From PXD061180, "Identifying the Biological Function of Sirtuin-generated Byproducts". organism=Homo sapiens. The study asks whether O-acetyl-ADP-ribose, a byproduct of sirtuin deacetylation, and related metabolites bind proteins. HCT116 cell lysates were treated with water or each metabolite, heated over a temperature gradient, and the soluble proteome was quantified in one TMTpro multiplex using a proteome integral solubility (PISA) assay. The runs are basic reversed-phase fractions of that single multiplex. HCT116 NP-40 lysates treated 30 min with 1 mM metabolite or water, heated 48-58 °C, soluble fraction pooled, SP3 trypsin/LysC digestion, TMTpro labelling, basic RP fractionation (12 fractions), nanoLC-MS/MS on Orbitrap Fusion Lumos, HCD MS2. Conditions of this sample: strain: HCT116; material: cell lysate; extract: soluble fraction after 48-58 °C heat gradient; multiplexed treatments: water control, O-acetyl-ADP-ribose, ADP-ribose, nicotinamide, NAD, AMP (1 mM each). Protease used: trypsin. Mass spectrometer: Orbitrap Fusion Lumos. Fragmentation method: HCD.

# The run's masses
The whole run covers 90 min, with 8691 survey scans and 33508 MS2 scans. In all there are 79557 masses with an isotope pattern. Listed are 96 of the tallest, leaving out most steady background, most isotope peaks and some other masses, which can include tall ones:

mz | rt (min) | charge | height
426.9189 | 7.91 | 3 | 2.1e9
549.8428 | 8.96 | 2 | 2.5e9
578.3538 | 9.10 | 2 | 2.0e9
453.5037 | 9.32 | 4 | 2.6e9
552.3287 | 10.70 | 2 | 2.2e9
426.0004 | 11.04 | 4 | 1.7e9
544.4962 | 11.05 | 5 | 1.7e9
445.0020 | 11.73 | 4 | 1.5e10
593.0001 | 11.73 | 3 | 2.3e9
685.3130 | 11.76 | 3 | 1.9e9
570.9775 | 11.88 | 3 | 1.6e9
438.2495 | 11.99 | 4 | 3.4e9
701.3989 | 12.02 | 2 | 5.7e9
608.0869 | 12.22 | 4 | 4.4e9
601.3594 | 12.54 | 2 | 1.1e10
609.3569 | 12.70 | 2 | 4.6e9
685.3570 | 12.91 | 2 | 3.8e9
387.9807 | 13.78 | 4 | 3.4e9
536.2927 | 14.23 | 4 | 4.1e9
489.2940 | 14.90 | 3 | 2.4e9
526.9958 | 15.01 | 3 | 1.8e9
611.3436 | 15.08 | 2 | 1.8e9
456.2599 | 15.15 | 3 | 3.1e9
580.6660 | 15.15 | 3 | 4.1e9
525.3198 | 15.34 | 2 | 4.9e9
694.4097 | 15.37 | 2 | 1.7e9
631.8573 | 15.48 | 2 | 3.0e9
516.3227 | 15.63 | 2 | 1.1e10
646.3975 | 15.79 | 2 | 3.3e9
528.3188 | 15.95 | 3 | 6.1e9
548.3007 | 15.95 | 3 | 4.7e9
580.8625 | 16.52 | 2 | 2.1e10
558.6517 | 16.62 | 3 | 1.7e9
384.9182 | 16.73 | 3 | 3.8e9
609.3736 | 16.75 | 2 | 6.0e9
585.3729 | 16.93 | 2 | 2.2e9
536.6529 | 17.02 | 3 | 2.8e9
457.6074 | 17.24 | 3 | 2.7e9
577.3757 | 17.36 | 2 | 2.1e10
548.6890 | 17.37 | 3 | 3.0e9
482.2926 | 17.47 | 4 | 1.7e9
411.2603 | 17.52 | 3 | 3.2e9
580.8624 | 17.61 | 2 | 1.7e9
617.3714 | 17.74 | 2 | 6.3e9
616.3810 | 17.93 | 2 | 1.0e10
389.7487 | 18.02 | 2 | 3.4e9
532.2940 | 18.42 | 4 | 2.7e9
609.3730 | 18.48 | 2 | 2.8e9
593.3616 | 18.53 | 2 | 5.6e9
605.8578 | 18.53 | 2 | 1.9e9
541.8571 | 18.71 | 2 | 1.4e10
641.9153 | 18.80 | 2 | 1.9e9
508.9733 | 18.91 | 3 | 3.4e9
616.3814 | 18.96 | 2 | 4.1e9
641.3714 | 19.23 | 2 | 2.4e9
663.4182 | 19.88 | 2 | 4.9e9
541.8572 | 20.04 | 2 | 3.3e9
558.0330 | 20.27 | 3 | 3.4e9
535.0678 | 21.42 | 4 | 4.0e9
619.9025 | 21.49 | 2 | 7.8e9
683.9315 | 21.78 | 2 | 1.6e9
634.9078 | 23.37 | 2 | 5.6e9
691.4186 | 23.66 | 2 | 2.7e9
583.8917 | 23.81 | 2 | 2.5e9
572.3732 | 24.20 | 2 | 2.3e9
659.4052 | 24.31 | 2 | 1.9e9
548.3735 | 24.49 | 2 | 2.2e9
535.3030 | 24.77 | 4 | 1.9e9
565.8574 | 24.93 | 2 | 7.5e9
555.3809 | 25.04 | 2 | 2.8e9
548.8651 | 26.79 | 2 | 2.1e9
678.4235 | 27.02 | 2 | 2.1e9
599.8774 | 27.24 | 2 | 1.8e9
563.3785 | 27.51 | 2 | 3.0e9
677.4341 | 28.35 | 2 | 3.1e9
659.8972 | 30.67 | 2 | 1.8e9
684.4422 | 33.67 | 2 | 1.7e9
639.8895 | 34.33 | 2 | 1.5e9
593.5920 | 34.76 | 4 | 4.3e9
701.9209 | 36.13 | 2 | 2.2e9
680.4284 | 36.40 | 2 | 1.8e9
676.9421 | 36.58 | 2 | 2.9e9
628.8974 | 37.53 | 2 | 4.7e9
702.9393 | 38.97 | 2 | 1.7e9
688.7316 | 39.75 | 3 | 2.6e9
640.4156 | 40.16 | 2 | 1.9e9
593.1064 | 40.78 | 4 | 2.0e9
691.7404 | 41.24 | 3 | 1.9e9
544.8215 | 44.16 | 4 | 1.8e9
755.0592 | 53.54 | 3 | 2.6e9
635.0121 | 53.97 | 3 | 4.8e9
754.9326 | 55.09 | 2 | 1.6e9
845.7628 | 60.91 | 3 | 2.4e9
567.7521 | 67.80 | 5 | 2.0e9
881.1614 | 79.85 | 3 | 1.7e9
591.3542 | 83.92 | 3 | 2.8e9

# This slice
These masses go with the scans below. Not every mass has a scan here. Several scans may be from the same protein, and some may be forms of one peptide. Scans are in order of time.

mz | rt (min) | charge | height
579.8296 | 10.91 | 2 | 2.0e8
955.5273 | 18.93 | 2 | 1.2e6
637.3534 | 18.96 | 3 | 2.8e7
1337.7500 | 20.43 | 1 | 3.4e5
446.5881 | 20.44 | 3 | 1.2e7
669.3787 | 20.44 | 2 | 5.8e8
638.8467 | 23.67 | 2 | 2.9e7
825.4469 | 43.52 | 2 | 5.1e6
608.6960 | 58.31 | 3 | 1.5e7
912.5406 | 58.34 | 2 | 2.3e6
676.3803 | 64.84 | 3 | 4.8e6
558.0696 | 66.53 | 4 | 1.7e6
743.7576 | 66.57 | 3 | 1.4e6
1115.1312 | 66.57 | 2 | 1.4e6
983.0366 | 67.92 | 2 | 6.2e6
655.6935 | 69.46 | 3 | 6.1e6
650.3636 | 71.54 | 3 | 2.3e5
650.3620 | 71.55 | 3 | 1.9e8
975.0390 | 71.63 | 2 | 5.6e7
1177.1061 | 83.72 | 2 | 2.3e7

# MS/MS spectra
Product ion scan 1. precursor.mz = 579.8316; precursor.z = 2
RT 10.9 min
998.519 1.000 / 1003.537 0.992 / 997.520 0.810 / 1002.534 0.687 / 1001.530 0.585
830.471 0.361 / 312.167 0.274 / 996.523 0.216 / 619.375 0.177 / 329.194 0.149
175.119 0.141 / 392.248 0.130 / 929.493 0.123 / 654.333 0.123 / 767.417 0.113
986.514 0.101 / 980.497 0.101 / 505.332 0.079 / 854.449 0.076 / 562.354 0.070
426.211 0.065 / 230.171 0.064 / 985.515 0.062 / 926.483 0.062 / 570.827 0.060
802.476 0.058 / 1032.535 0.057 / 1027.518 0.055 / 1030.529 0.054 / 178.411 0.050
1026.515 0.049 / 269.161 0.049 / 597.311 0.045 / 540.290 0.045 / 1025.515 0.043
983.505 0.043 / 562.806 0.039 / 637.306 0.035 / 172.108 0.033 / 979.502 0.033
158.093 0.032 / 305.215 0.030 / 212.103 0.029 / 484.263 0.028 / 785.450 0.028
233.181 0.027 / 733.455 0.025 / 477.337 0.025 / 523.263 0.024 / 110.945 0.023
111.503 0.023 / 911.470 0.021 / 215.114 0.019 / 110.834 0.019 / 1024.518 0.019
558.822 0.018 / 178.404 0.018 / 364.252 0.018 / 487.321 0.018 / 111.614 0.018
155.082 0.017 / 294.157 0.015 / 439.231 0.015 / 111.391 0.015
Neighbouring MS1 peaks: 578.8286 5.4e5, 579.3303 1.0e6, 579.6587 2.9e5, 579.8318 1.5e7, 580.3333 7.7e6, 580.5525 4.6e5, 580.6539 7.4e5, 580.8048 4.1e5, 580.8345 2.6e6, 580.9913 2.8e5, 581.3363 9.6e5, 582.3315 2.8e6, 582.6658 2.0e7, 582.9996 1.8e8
Peak labels:
y1 +R 175.119
y3 +PG 329.194
y5 +PN 540.290
y6 +G 597.311
y7 +G 654.333
y8 +I 767.417
b1 +[TMTpro]-S 392.248
b2 +I 505.332
b3 +G 562.354
b4 +G 619.375
b6 +PN 830.471
y1-NH3 158.093
y2-NH3 215.114
y3-NH3 312.167
y4-NH3 426.211
y5-NH3 523.263
y7-NH3 637.306
b2-H2O 487.321
a1 364.252
a2 477.337
a6 802.476
precursor-H2O++ 570.827
internal-GGP 212.103
whole tag 305.215
First choice: [TMTpro]-SIGGPNPGR [0.99]
Protein: NHL repeat-containing protein 2 (NHLRC2, Q8NBF2)

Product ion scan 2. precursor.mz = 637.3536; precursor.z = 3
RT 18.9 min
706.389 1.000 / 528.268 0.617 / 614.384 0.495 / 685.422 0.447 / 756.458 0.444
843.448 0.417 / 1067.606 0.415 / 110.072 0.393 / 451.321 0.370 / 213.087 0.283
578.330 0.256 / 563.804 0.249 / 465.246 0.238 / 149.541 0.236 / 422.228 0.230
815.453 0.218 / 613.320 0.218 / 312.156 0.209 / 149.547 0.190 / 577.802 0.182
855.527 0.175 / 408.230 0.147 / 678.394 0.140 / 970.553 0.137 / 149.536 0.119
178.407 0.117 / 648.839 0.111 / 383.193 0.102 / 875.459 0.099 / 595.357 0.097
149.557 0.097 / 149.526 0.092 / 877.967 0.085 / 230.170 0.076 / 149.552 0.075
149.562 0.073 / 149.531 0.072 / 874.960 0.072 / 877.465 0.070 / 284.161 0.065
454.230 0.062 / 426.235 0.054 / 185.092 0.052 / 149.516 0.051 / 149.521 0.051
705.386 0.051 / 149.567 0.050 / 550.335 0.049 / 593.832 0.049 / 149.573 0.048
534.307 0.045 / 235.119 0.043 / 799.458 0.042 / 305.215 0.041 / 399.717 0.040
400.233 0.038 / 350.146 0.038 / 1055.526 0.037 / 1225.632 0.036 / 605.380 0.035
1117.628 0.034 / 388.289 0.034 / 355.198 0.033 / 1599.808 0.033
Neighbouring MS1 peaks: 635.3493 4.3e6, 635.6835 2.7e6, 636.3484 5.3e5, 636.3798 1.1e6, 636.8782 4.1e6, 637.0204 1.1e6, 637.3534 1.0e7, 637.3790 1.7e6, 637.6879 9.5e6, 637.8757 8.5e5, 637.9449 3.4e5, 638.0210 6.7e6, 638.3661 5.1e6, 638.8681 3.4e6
Peak labels:
y1 +K[TMTpro] 451.321
y2 +Y 614.384
y3 +A 685.422
y4 +A 756.458
y5 +V 855.527
y6 +D 970.553
y7 +P 1067.606
y7++ 534.307
b1 +[TMTpro]-C[Carbamidomethyl] 465.246
b2 +L 578.330
b3 +Q 706.389
b4 +H 843.448
b4++ 422.228
b6 +PD 1055.526
b6++ 528.268
b7++ +V 577.802
b8 +A 1225.632
b8++ 613.320
b9++ +A 648.839
y8-H2O++ 593.832
a2 550.335
a3 678.394
a4 815.453
internal-PD-CO 185.092
internal-PD 213.087
internal-HP 235.119
internal-PDV 312.156
internal-HPD 350.146
internal-PDVA 383.193
internal-PDVAA 454.230
imm H 110.072
whole tag 305.215
First choice: [TMTpro]-C[Carbamidomethyl]LQHPDVAAYK[TMTpro] [0.99]
Protein: Catenin alpha-1 (CTNNA1, P35221)

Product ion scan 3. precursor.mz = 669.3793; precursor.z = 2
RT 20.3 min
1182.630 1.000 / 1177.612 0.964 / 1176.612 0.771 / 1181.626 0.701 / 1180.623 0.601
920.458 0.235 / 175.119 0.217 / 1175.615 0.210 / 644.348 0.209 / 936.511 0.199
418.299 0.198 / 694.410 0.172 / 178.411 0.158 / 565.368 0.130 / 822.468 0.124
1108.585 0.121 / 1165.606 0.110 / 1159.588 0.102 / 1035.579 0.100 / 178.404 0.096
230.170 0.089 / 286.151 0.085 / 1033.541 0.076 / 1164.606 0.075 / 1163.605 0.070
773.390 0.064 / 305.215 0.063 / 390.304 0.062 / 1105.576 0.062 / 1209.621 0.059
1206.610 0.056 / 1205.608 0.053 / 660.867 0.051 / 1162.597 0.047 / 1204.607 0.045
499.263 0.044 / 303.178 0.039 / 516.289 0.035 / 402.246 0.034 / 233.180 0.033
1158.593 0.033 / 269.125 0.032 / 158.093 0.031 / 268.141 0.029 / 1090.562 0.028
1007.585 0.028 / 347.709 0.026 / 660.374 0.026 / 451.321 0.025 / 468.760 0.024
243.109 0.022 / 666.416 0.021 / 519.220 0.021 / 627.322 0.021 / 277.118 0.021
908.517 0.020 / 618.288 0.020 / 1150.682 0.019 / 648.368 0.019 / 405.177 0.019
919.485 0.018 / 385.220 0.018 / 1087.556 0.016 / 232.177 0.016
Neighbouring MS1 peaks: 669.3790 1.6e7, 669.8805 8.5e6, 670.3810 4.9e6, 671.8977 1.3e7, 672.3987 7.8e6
Peak labels:
y1 +R 175.119
y2 +Q 303.178
y3 +V 402.246
y4 +N 516.289
y5 +Q 644.348
y6 +E 773.390
y7 +F 920.458
b1 +[TMTpro]-L 418.299
b2 +F 565.368
b3 +E 694.410
b4 +Q 822.468
b5 +N 936.511
b6 +V 1035.579
y1-NH3 158.093
y2-NH3 286.151
y3-NH3 385.220
y4-NH3 499.263
y5-NH3 627.322
b5-NH3 919.485
a1 390.304
a3 666.416
a5 908.517
a6 1007.585
precursor-H2O++ 660.374
precursor-NH3++ 660.867
internal-FEQ 405.177
internal-FEQN 519.220
whole tag 305.215
First choice: [TMTpro]-LFEQNVQR [0.99]
Protein: NEDD8-conjugating enzyme Ubc12 (UBE2M, P61081)

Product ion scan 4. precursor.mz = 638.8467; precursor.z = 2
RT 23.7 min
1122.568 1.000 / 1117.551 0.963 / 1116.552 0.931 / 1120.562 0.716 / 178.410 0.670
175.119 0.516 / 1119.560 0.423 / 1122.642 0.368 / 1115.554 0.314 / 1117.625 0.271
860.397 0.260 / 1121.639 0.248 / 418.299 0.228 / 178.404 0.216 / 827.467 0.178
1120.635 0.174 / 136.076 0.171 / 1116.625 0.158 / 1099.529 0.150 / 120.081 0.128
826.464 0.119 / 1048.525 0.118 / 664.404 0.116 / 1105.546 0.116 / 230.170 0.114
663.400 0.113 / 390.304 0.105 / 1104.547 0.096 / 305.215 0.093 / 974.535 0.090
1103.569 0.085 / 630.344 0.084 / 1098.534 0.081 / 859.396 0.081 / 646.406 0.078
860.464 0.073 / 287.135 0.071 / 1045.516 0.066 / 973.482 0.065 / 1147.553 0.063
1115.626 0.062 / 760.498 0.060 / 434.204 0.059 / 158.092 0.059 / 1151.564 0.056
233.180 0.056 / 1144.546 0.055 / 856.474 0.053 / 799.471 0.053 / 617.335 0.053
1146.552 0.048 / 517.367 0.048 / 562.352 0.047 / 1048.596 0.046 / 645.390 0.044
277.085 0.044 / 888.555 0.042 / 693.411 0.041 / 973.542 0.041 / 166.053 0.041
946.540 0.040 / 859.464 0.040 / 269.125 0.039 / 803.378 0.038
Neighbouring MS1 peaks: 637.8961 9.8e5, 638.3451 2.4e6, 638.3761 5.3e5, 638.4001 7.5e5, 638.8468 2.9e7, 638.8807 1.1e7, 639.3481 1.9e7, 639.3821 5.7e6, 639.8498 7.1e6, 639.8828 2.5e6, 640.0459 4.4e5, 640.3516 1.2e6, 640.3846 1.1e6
Peak labels:
y1 +R 175.119
y7 859.396
b1 +[TMTpro]-I 418.299
b3 +GS 562.352
b4 +T 663.400
b5 +Y 826.464
y1-NH3 158.092
y2-NH3 287.135
y3-NH3 434.204
b4-H2O 645.390
a1 390.304
imm F 120.081
imm Y 136.076
whole tag 305.215
First choice: [TMTpro]-IGSTYFER [0.99]
Protein: NEDD8-conjugating enzyme Ubc12 (UBE2M, P61081)

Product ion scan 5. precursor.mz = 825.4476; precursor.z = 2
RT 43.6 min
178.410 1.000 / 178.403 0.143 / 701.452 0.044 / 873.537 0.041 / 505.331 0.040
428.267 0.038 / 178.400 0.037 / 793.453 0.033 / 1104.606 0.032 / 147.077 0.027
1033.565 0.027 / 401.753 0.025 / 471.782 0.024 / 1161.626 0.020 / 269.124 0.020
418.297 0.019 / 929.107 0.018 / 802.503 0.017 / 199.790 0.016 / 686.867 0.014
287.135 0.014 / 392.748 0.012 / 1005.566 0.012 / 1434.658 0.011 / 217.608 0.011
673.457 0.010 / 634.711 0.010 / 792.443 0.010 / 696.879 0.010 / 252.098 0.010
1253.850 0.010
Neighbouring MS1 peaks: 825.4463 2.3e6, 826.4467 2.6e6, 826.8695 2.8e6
Peak labels:
y1 +Q 147.077
b1 +[TMTpro]-L 418.297
b2 +S 505.331
b4 +PV 701.452
b5 +T 802.503
b6 +A 873.537
b7 +C[Carbamidomethyl] 1033.565
b8 +A 1104.606
b9 +G 1161.626
a4 673.457
a7 1005.566
First choice: [TMTpro]-LSPVTAC[Carbamidomethyl]AGQTLQ [0.99]
Protein: NHL repeat-containing protein 2 (NHLRC2, Q8NBF2)

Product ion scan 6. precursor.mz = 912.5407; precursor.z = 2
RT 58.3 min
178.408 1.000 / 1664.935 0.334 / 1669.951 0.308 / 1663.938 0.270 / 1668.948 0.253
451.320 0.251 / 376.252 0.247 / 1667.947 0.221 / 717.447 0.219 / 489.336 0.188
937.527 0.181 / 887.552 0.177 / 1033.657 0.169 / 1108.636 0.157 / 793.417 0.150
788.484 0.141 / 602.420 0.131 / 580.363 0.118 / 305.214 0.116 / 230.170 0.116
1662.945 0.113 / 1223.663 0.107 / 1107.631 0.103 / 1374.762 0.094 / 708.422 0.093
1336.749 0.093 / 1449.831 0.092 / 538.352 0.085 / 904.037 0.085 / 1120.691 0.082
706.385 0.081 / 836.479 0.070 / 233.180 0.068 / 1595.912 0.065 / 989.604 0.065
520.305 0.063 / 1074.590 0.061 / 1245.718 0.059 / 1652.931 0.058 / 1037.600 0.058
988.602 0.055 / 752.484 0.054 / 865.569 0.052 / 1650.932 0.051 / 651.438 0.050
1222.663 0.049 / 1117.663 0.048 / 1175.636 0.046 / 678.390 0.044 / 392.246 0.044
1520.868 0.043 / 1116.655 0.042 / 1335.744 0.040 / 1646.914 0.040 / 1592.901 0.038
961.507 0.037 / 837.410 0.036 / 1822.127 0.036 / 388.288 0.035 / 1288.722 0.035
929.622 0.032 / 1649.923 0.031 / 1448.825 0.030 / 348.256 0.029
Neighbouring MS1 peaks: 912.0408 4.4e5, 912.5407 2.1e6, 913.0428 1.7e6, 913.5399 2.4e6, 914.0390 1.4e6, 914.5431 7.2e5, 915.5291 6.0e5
Peak labels:
y1 +K[TMTpro] 451.320
y2 +E 580.363
y3 +Q 708.422
y4 +Q 836.479
y5 +T 937.527
y7 +AV 1107.631
y8 +D 1222.663
y9 +L 1335.744
y10 +L 1448.825
b1 +[TMTpro]-A 376.252
b2 +L 489.336
b3 +L 602.420
b4 +D 717.447
b5 +A 788.484
b6 +V 887.552
b7 +T 988.602
b8 +Q 1116.655
a1 348.256
whole tag 305.214
b7 M+1 989.604
b8 M+1 1117.663
First choice: [TMTpro]-ALLDAVTQQEK[TMTpro] [0.99]
Protein: NHL repeat-containing protein 2 (NHLRC2, Q8NBF2)

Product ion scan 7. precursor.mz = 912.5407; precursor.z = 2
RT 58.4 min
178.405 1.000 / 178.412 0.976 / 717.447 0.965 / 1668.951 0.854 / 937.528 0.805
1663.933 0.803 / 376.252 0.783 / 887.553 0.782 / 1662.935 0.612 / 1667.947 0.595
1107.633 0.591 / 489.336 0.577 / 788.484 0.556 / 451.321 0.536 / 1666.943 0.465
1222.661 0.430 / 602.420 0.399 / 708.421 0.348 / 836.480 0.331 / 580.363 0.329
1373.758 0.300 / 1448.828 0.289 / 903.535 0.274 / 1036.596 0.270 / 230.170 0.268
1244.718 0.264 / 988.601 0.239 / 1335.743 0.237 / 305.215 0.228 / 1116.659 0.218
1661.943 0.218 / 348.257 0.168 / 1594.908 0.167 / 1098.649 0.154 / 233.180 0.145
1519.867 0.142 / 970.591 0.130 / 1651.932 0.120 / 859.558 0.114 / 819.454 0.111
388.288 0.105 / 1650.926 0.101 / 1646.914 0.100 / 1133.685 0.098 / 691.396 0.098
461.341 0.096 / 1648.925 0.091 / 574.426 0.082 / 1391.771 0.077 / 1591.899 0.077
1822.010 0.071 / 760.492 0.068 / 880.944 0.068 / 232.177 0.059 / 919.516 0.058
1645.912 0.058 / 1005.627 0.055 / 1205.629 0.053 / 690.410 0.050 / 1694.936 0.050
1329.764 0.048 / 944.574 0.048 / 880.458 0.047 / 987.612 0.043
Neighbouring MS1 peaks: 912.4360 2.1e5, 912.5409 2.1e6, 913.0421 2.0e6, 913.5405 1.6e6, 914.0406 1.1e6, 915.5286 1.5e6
The same precursor as scan 6 and at about the same time. The peaks in common include scan 6's y2, y3, y4, y5, y7, y8, y9 and y10.
Peak labels:
y1 +K[TMTpro] 451.321
y2 +E 580.363
y3 +Q 708.421
y4 +Q 836.480
y5 +T 937.528
y6 +V 1036.596
y7 +A 1107.633
y8 +D 1222.661
y9 +L 1335.743
y10 +L 1448.828
b1 +[TMTpro]-A 376.252
b2 +L 489.336
b3 +L 602.420
b4 +D 717.447
b5 +A 788.484
b6 +V 887.553
b7 +T 988.601
b8 +Q 1116.659
b9 +Q 1244.718
b10 +E 1373.758
y3-H2O 690.410
y3-NH3 691.396
y4-NH3 819.454
y5-H2O 919.516
y8-NH3 1205.629
b7-H2O 970.591
b8-H2O 1098.649
a1 348.257
a2 461.341
a3 574.426
a5 760.492
a6 859.558
precursor-H2O++ 903.535
whole tag 305.215
First choice: [TMTpro]-ALLDAVTQQEK[TMTpro] [0.99]
Protein: NHL repeat-containing protein 2 (NHLRC2, Q8NBF2)

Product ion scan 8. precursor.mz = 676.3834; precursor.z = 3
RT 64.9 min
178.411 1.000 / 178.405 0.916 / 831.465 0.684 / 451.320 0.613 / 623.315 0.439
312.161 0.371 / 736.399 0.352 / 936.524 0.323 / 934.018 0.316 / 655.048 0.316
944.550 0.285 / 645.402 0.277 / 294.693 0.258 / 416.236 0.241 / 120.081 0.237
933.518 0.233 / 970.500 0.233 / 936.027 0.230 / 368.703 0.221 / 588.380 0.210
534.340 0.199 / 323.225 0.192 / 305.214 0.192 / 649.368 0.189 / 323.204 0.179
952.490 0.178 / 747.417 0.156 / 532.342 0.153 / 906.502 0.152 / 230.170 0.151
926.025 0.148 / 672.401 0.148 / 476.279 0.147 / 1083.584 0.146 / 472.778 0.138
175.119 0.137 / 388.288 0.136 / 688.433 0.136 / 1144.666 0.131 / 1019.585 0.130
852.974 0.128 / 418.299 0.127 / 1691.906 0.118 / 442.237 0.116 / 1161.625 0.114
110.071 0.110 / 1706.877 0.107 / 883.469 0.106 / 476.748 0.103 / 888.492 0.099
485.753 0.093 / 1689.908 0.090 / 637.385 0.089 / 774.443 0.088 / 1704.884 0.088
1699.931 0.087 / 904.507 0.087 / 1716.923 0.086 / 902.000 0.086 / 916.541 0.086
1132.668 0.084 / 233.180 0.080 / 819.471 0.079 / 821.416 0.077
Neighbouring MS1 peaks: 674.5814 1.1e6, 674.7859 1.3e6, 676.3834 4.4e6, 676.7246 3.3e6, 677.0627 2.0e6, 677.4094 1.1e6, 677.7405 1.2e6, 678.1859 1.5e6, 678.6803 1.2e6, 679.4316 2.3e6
Peak labels:
y1 +K[TMTpro] 451.320
y2 +H 588.380
y2++ 294.693
y3 +G 645.402
y3++ 323.204
y4 +E 774.443
y5 +G 831.465
y5++ 416.236
y6 +I 944.550
y6++ 472.778
y8 +SL 1144.666
b2 +[TMTpro]-GN 476.279
b3 +M[Oxidation] 623.315
b4 +L 736.399
b5 +F 883.469
b6 +S 970.500
b7 +L 1083.584
b4-CH4SO 672.401
b5-CH4SO 819.471
b6-CH4SO 906.502
b6-H2O 952.490
b7-CH4SO 1019.585
b8-CH4SO 1132.668
precursor-CH4SO+++ 655.048
imm H 110.071
imm F 120.081
whole tag 305.214
First choice: [TMTpro]-GNM[Oxidation]LFSLIGEGHK[TMTpro] [0.90]
Protein: NHL repeat-containing protein 2 (NHLRC2, Q8NBF2)

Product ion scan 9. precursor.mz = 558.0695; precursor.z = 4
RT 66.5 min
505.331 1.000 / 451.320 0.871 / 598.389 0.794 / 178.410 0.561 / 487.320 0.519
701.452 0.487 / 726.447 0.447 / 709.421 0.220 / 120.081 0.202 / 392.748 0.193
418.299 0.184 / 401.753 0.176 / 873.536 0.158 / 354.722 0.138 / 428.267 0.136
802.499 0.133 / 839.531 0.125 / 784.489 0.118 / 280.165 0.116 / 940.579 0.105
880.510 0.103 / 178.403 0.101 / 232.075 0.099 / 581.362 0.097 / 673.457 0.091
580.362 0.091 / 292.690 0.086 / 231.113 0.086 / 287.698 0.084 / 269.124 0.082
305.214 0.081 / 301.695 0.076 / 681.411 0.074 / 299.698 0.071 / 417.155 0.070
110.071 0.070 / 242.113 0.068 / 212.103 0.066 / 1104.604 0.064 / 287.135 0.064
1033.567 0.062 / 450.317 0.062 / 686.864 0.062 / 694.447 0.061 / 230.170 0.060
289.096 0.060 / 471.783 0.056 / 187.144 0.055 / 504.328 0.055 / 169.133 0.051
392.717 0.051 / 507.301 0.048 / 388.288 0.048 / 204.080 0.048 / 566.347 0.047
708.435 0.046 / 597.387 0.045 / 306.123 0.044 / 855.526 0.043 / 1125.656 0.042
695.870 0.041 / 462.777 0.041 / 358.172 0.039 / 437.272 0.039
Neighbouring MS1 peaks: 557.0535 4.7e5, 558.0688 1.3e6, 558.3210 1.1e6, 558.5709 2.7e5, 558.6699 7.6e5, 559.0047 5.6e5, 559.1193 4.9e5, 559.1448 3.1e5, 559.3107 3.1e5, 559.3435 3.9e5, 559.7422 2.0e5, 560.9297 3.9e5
Relative to scan 5, the neutral mass is about 579.37 Da heavier. The peaks in common include scan 5's b1, b2, b4, b5, b6, b7 and b8. Moved by the same mass: scan 5's y1 to 726.447 (y3 here).
Peak labels:
y1 +K[TMTpro] 451.320
y2 +F 598.389
y2++ 299.698
y3 +Q 726.447
y4 +L 839.531
y5 +T 940.579
y7 +GQ 1125.656
b1 +[TMTpro]-L 418.299
b2 +S 505.331
b4 +PV 701.452
b5 +T 802.499
b6 +A 873.536
b7 +C[Carbamidomethyl] 1033.567
b8 +A 1104.604
y2-NH3 581.362
y3-H2O 708.435
y3-NH3 709.421
b2-H2O 487.320
b5-H2O 784.489
b6-H2O 855.526
a4 673.457
internal-AC[Carbamidomethyl]-CO 204.080
internal-AC[Carbamidomethyl] 232.075
internal-GQT-H2O 269.124
internal-GQT 287.135
internal-C[Carbamidomethyl]AG 289.096
internal-AGQT 358.172
internal-C[Carbamidomethyl]AGQ 417.155
imm F 120.081
whole tag 305.214
First choice: [TMTpro]-LSPVTAC[Carbamidomethyl]AGQTLQFK[TMTpro] [0.99]
Protein: NHL repeat-containing protein 2 (NHLRC2, Q8NBF2)

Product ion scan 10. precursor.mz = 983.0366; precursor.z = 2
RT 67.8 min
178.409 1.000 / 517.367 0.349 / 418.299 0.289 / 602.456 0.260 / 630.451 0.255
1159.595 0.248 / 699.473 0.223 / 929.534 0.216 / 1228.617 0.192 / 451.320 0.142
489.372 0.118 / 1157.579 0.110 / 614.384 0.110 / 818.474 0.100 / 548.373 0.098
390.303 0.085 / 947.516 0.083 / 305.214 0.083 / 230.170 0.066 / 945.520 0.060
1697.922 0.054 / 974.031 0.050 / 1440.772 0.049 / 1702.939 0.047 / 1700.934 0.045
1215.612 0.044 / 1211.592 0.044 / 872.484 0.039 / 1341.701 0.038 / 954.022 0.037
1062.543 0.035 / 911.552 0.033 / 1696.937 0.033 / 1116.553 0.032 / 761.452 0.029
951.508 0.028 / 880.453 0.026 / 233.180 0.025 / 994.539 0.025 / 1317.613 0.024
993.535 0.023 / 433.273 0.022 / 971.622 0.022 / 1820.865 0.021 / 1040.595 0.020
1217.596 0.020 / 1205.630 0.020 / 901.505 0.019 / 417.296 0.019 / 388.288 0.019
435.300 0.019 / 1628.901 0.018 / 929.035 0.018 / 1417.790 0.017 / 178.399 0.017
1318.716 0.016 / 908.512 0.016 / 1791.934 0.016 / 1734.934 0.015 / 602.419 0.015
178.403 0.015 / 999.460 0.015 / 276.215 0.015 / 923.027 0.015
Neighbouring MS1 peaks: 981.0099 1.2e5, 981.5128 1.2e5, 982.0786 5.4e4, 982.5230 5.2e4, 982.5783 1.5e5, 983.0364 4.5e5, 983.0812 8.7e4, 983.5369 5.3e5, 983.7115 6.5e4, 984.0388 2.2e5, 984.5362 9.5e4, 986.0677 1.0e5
Peak labels:
y1 +K[TMTpro] 451.320
y2 +Y 614.384
y3 +F 761.452
y4 +G 818.474
y5 +E 947.516
y6 +D 1062.543
b1 +[TMTpro]-L 418.299
b2 +V 517.367
b3 +I 630.451
y7-H2O 1157.579
y8-H2O 1317.613
a1 390.303
a2 489.372
a3 602.456
precursor-H2O++ 974.031
whole tag 305.214
First choice: [TMTpro]-LVIC[Carbamidomethyl]P[Oxidation]DEGFYK[TMTpro] [0.75]
Protein: NEDD8-conjugating enzyme Ubc12 (UBE2M, P61081), if the peptide is right

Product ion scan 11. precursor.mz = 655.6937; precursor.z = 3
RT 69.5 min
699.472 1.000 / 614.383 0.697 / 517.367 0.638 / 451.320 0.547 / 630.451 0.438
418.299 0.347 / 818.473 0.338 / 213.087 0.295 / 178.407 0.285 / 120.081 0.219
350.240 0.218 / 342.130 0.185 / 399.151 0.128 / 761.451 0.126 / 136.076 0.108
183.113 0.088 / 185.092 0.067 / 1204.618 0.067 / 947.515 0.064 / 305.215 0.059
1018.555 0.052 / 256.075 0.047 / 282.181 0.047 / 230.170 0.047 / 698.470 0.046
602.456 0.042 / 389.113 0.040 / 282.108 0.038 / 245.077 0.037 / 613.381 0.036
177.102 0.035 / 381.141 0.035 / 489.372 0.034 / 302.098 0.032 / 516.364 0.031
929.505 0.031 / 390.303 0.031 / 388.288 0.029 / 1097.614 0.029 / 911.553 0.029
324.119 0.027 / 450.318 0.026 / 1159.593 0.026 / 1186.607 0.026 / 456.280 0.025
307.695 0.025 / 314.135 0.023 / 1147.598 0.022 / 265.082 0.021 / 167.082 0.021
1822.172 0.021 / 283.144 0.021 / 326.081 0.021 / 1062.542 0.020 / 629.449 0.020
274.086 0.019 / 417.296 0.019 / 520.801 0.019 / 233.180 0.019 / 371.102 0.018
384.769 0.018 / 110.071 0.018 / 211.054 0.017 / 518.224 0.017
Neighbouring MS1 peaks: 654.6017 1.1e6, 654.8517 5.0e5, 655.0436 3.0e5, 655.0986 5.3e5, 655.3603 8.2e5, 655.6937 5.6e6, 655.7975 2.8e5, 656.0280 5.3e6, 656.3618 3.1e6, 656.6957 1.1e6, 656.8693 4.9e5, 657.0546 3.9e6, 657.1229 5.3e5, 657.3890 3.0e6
Peak labels:
y1 +K[TMTpro] 451.320
y2 +Y 614.383
y2++ 307.695
y3 +F 761.451
y4 +G 818.473
y5 +E 947.515
y6 +D 1062.542
b1 +[TMTpro]-L 418.299
b2 +V 517.367
b3 +I 630.451
b6 +C[Carbamidomethyl]P[Oxidation]D 1018.555
b7 +E 1147.598
b8 +G 1204.618
y5-H2O 929.505
b8-H2O 1186.607
a1 390.303
a2 489.372
a3 602.456
internal-DE 245.077
internal-C[Carbamidomethyl]P[Oxidation] 274.086
internal-DEG 302.098
internal-C[Carbamidomethyl]P[Oxidation]D 389.113
imm F 120.081
imm Y 136.076
whole tag 305.215
First choice: [TMTpro]-LVIC[Carbamidomethyl]P[Oxidation]DEGFYK[TMTpro] [0.75]
Protein: NEDD8-conjugating enzyme Ubc12 (UBE2M, P61081), if the peptide is right

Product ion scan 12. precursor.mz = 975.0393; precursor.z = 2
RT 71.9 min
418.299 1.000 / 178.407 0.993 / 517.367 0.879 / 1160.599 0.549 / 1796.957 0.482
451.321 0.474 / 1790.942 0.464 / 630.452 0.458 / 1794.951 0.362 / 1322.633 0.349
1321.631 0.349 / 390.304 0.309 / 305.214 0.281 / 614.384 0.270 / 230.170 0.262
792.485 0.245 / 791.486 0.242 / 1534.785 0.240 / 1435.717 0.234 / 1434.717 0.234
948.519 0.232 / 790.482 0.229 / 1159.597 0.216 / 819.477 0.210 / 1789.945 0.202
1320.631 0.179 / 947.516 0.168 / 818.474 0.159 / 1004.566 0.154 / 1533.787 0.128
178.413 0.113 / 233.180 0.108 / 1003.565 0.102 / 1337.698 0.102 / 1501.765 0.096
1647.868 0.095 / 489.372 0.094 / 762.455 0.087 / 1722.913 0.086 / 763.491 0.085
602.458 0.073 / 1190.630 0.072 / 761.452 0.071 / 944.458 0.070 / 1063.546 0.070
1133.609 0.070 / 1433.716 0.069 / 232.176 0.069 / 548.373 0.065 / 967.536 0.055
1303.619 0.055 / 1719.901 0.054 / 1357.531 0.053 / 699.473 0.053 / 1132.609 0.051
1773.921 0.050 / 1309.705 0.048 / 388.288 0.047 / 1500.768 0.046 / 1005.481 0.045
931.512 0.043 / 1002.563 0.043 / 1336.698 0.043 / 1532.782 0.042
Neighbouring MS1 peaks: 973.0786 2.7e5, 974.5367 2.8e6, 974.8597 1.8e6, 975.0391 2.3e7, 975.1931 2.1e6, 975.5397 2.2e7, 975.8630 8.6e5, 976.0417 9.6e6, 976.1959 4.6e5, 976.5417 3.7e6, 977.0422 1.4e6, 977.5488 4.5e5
Peak labels:
y1 +K[TMTpro] 451.321
y2 +Y 614.384
y3 +F 761.452
y4 +G 818.474
y5 +E 947.516
y7 +PD 1159.597
b1 +[TMTpro]-L 418.299
b2 +V 517.367
b3 +I 630.452
b4 +C[Carbamidomethyl] 790.482
b6 +PD 1002.563
a1 390.304
a2 489.372
a3 602.458
whole tag 305.214
First choice: [TMTpro]-LVIC[Carbamidomethyl]PDEGFYK[TMTpro] [0.99]
Protein: NEDD8-conjugating enzyme Ubc12 (UBE2M, P61081)

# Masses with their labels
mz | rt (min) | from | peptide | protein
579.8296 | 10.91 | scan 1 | [TMTpro]-SIGGPNPGR | NHLRC2
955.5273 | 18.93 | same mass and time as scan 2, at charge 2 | [TMTpro]-C[Carbamidomethyl]LQHPDVAAYK[TMTpro] | CTNNA1
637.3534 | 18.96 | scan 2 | [TMTpro]-C[Carbamidomethyl]LQHPDVAAYK[TMTpro] | CTNNA1
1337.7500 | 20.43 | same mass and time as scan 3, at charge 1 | [TMTpro]-LFEQNVQR | UBE2M
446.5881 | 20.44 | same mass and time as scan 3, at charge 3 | [TMTpro]-LFEQNVQR | UBE2M
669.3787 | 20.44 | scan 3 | [TMTpro]-LFEQNVQR | UBE2M
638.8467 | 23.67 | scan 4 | [TMTpro]-IGSTYFER | UBE2M
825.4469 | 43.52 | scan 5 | [TMTpro]-LSPVTAC[Carbamidomethyl]AGQTLQ | NHLRC2
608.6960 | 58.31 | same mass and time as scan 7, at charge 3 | [TMTpro]-ALLDAVTQQEK[TMTpro] | NHLRC2
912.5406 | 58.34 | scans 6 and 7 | [TMTpro]-ALLDAVTQQEK[TMTpro] | NHLRC2
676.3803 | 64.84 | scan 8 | [TMTpro]-GNM[Oxidation]LFSLIGEGHK[TMTpro] | NHLRC2
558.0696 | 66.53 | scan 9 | [TMTpro]-LSPVTAC[Carbamidomethyl]AGQTLQFK[TMTpro] | NHLRC2
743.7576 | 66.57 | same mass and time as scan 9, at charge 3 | [TMTpro]-LSPVTAC[Carbamidomethyl]AGQTLQFK[TMTpro] | NHLRC2
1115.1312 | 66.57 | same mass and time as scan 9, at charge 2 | [TMTpro]-LSPVTAC[Carbamidomethyl]AGQTLQFK[TMTpro] | NHLRC2
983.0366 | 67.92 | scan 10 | [TMTpro]-LVIC[Carbamidomethyl]P[Oxidation]DEGFYK[TMTpro] (uncertain) | UBE2M, if the peptide is right
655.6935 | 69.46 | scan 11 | [TMTpro]-LVIC[Carbamidomethyl]P[Oxidation]DEGFYK[TMTpro] (uncertain) | UBE2M, if the peptide is right
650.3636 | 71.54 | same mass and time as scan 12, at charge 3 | [TMTpro]-LVIC[Carbamidomethyl]PDEGFYK[TMTpro] | UBE2M
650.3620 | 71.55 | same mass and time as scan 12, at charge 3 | [TMTpro]-LVIC[Carbamidomethyl]PDEGFYK[TMTpro] | UBE2M
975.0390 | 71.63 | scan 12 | [TMTpro]-LVIC[Carbamidomethyl]PDEGFYK[TMTpro] | UBE2M
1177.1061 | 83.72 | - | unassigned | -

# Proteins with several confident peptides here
- Scans 1, 5, 6, 7, 8 and 9: 5 peptides of NHL repeat-containing protein 2 (NHLRC2, Q8NBF2). These scans cover residues 24-34, 172-184, 260-268 and 603-617 of its 726 residues.
- Scans 3, 4 and 12: 3 peptides of NEDD8-conjugating enzyme Ubc12 (UBE2M, P61081). These scans cover residues 62-72, 159-166 and 173-180 of its 183 residues. Scans 10 and 11 may belong here too.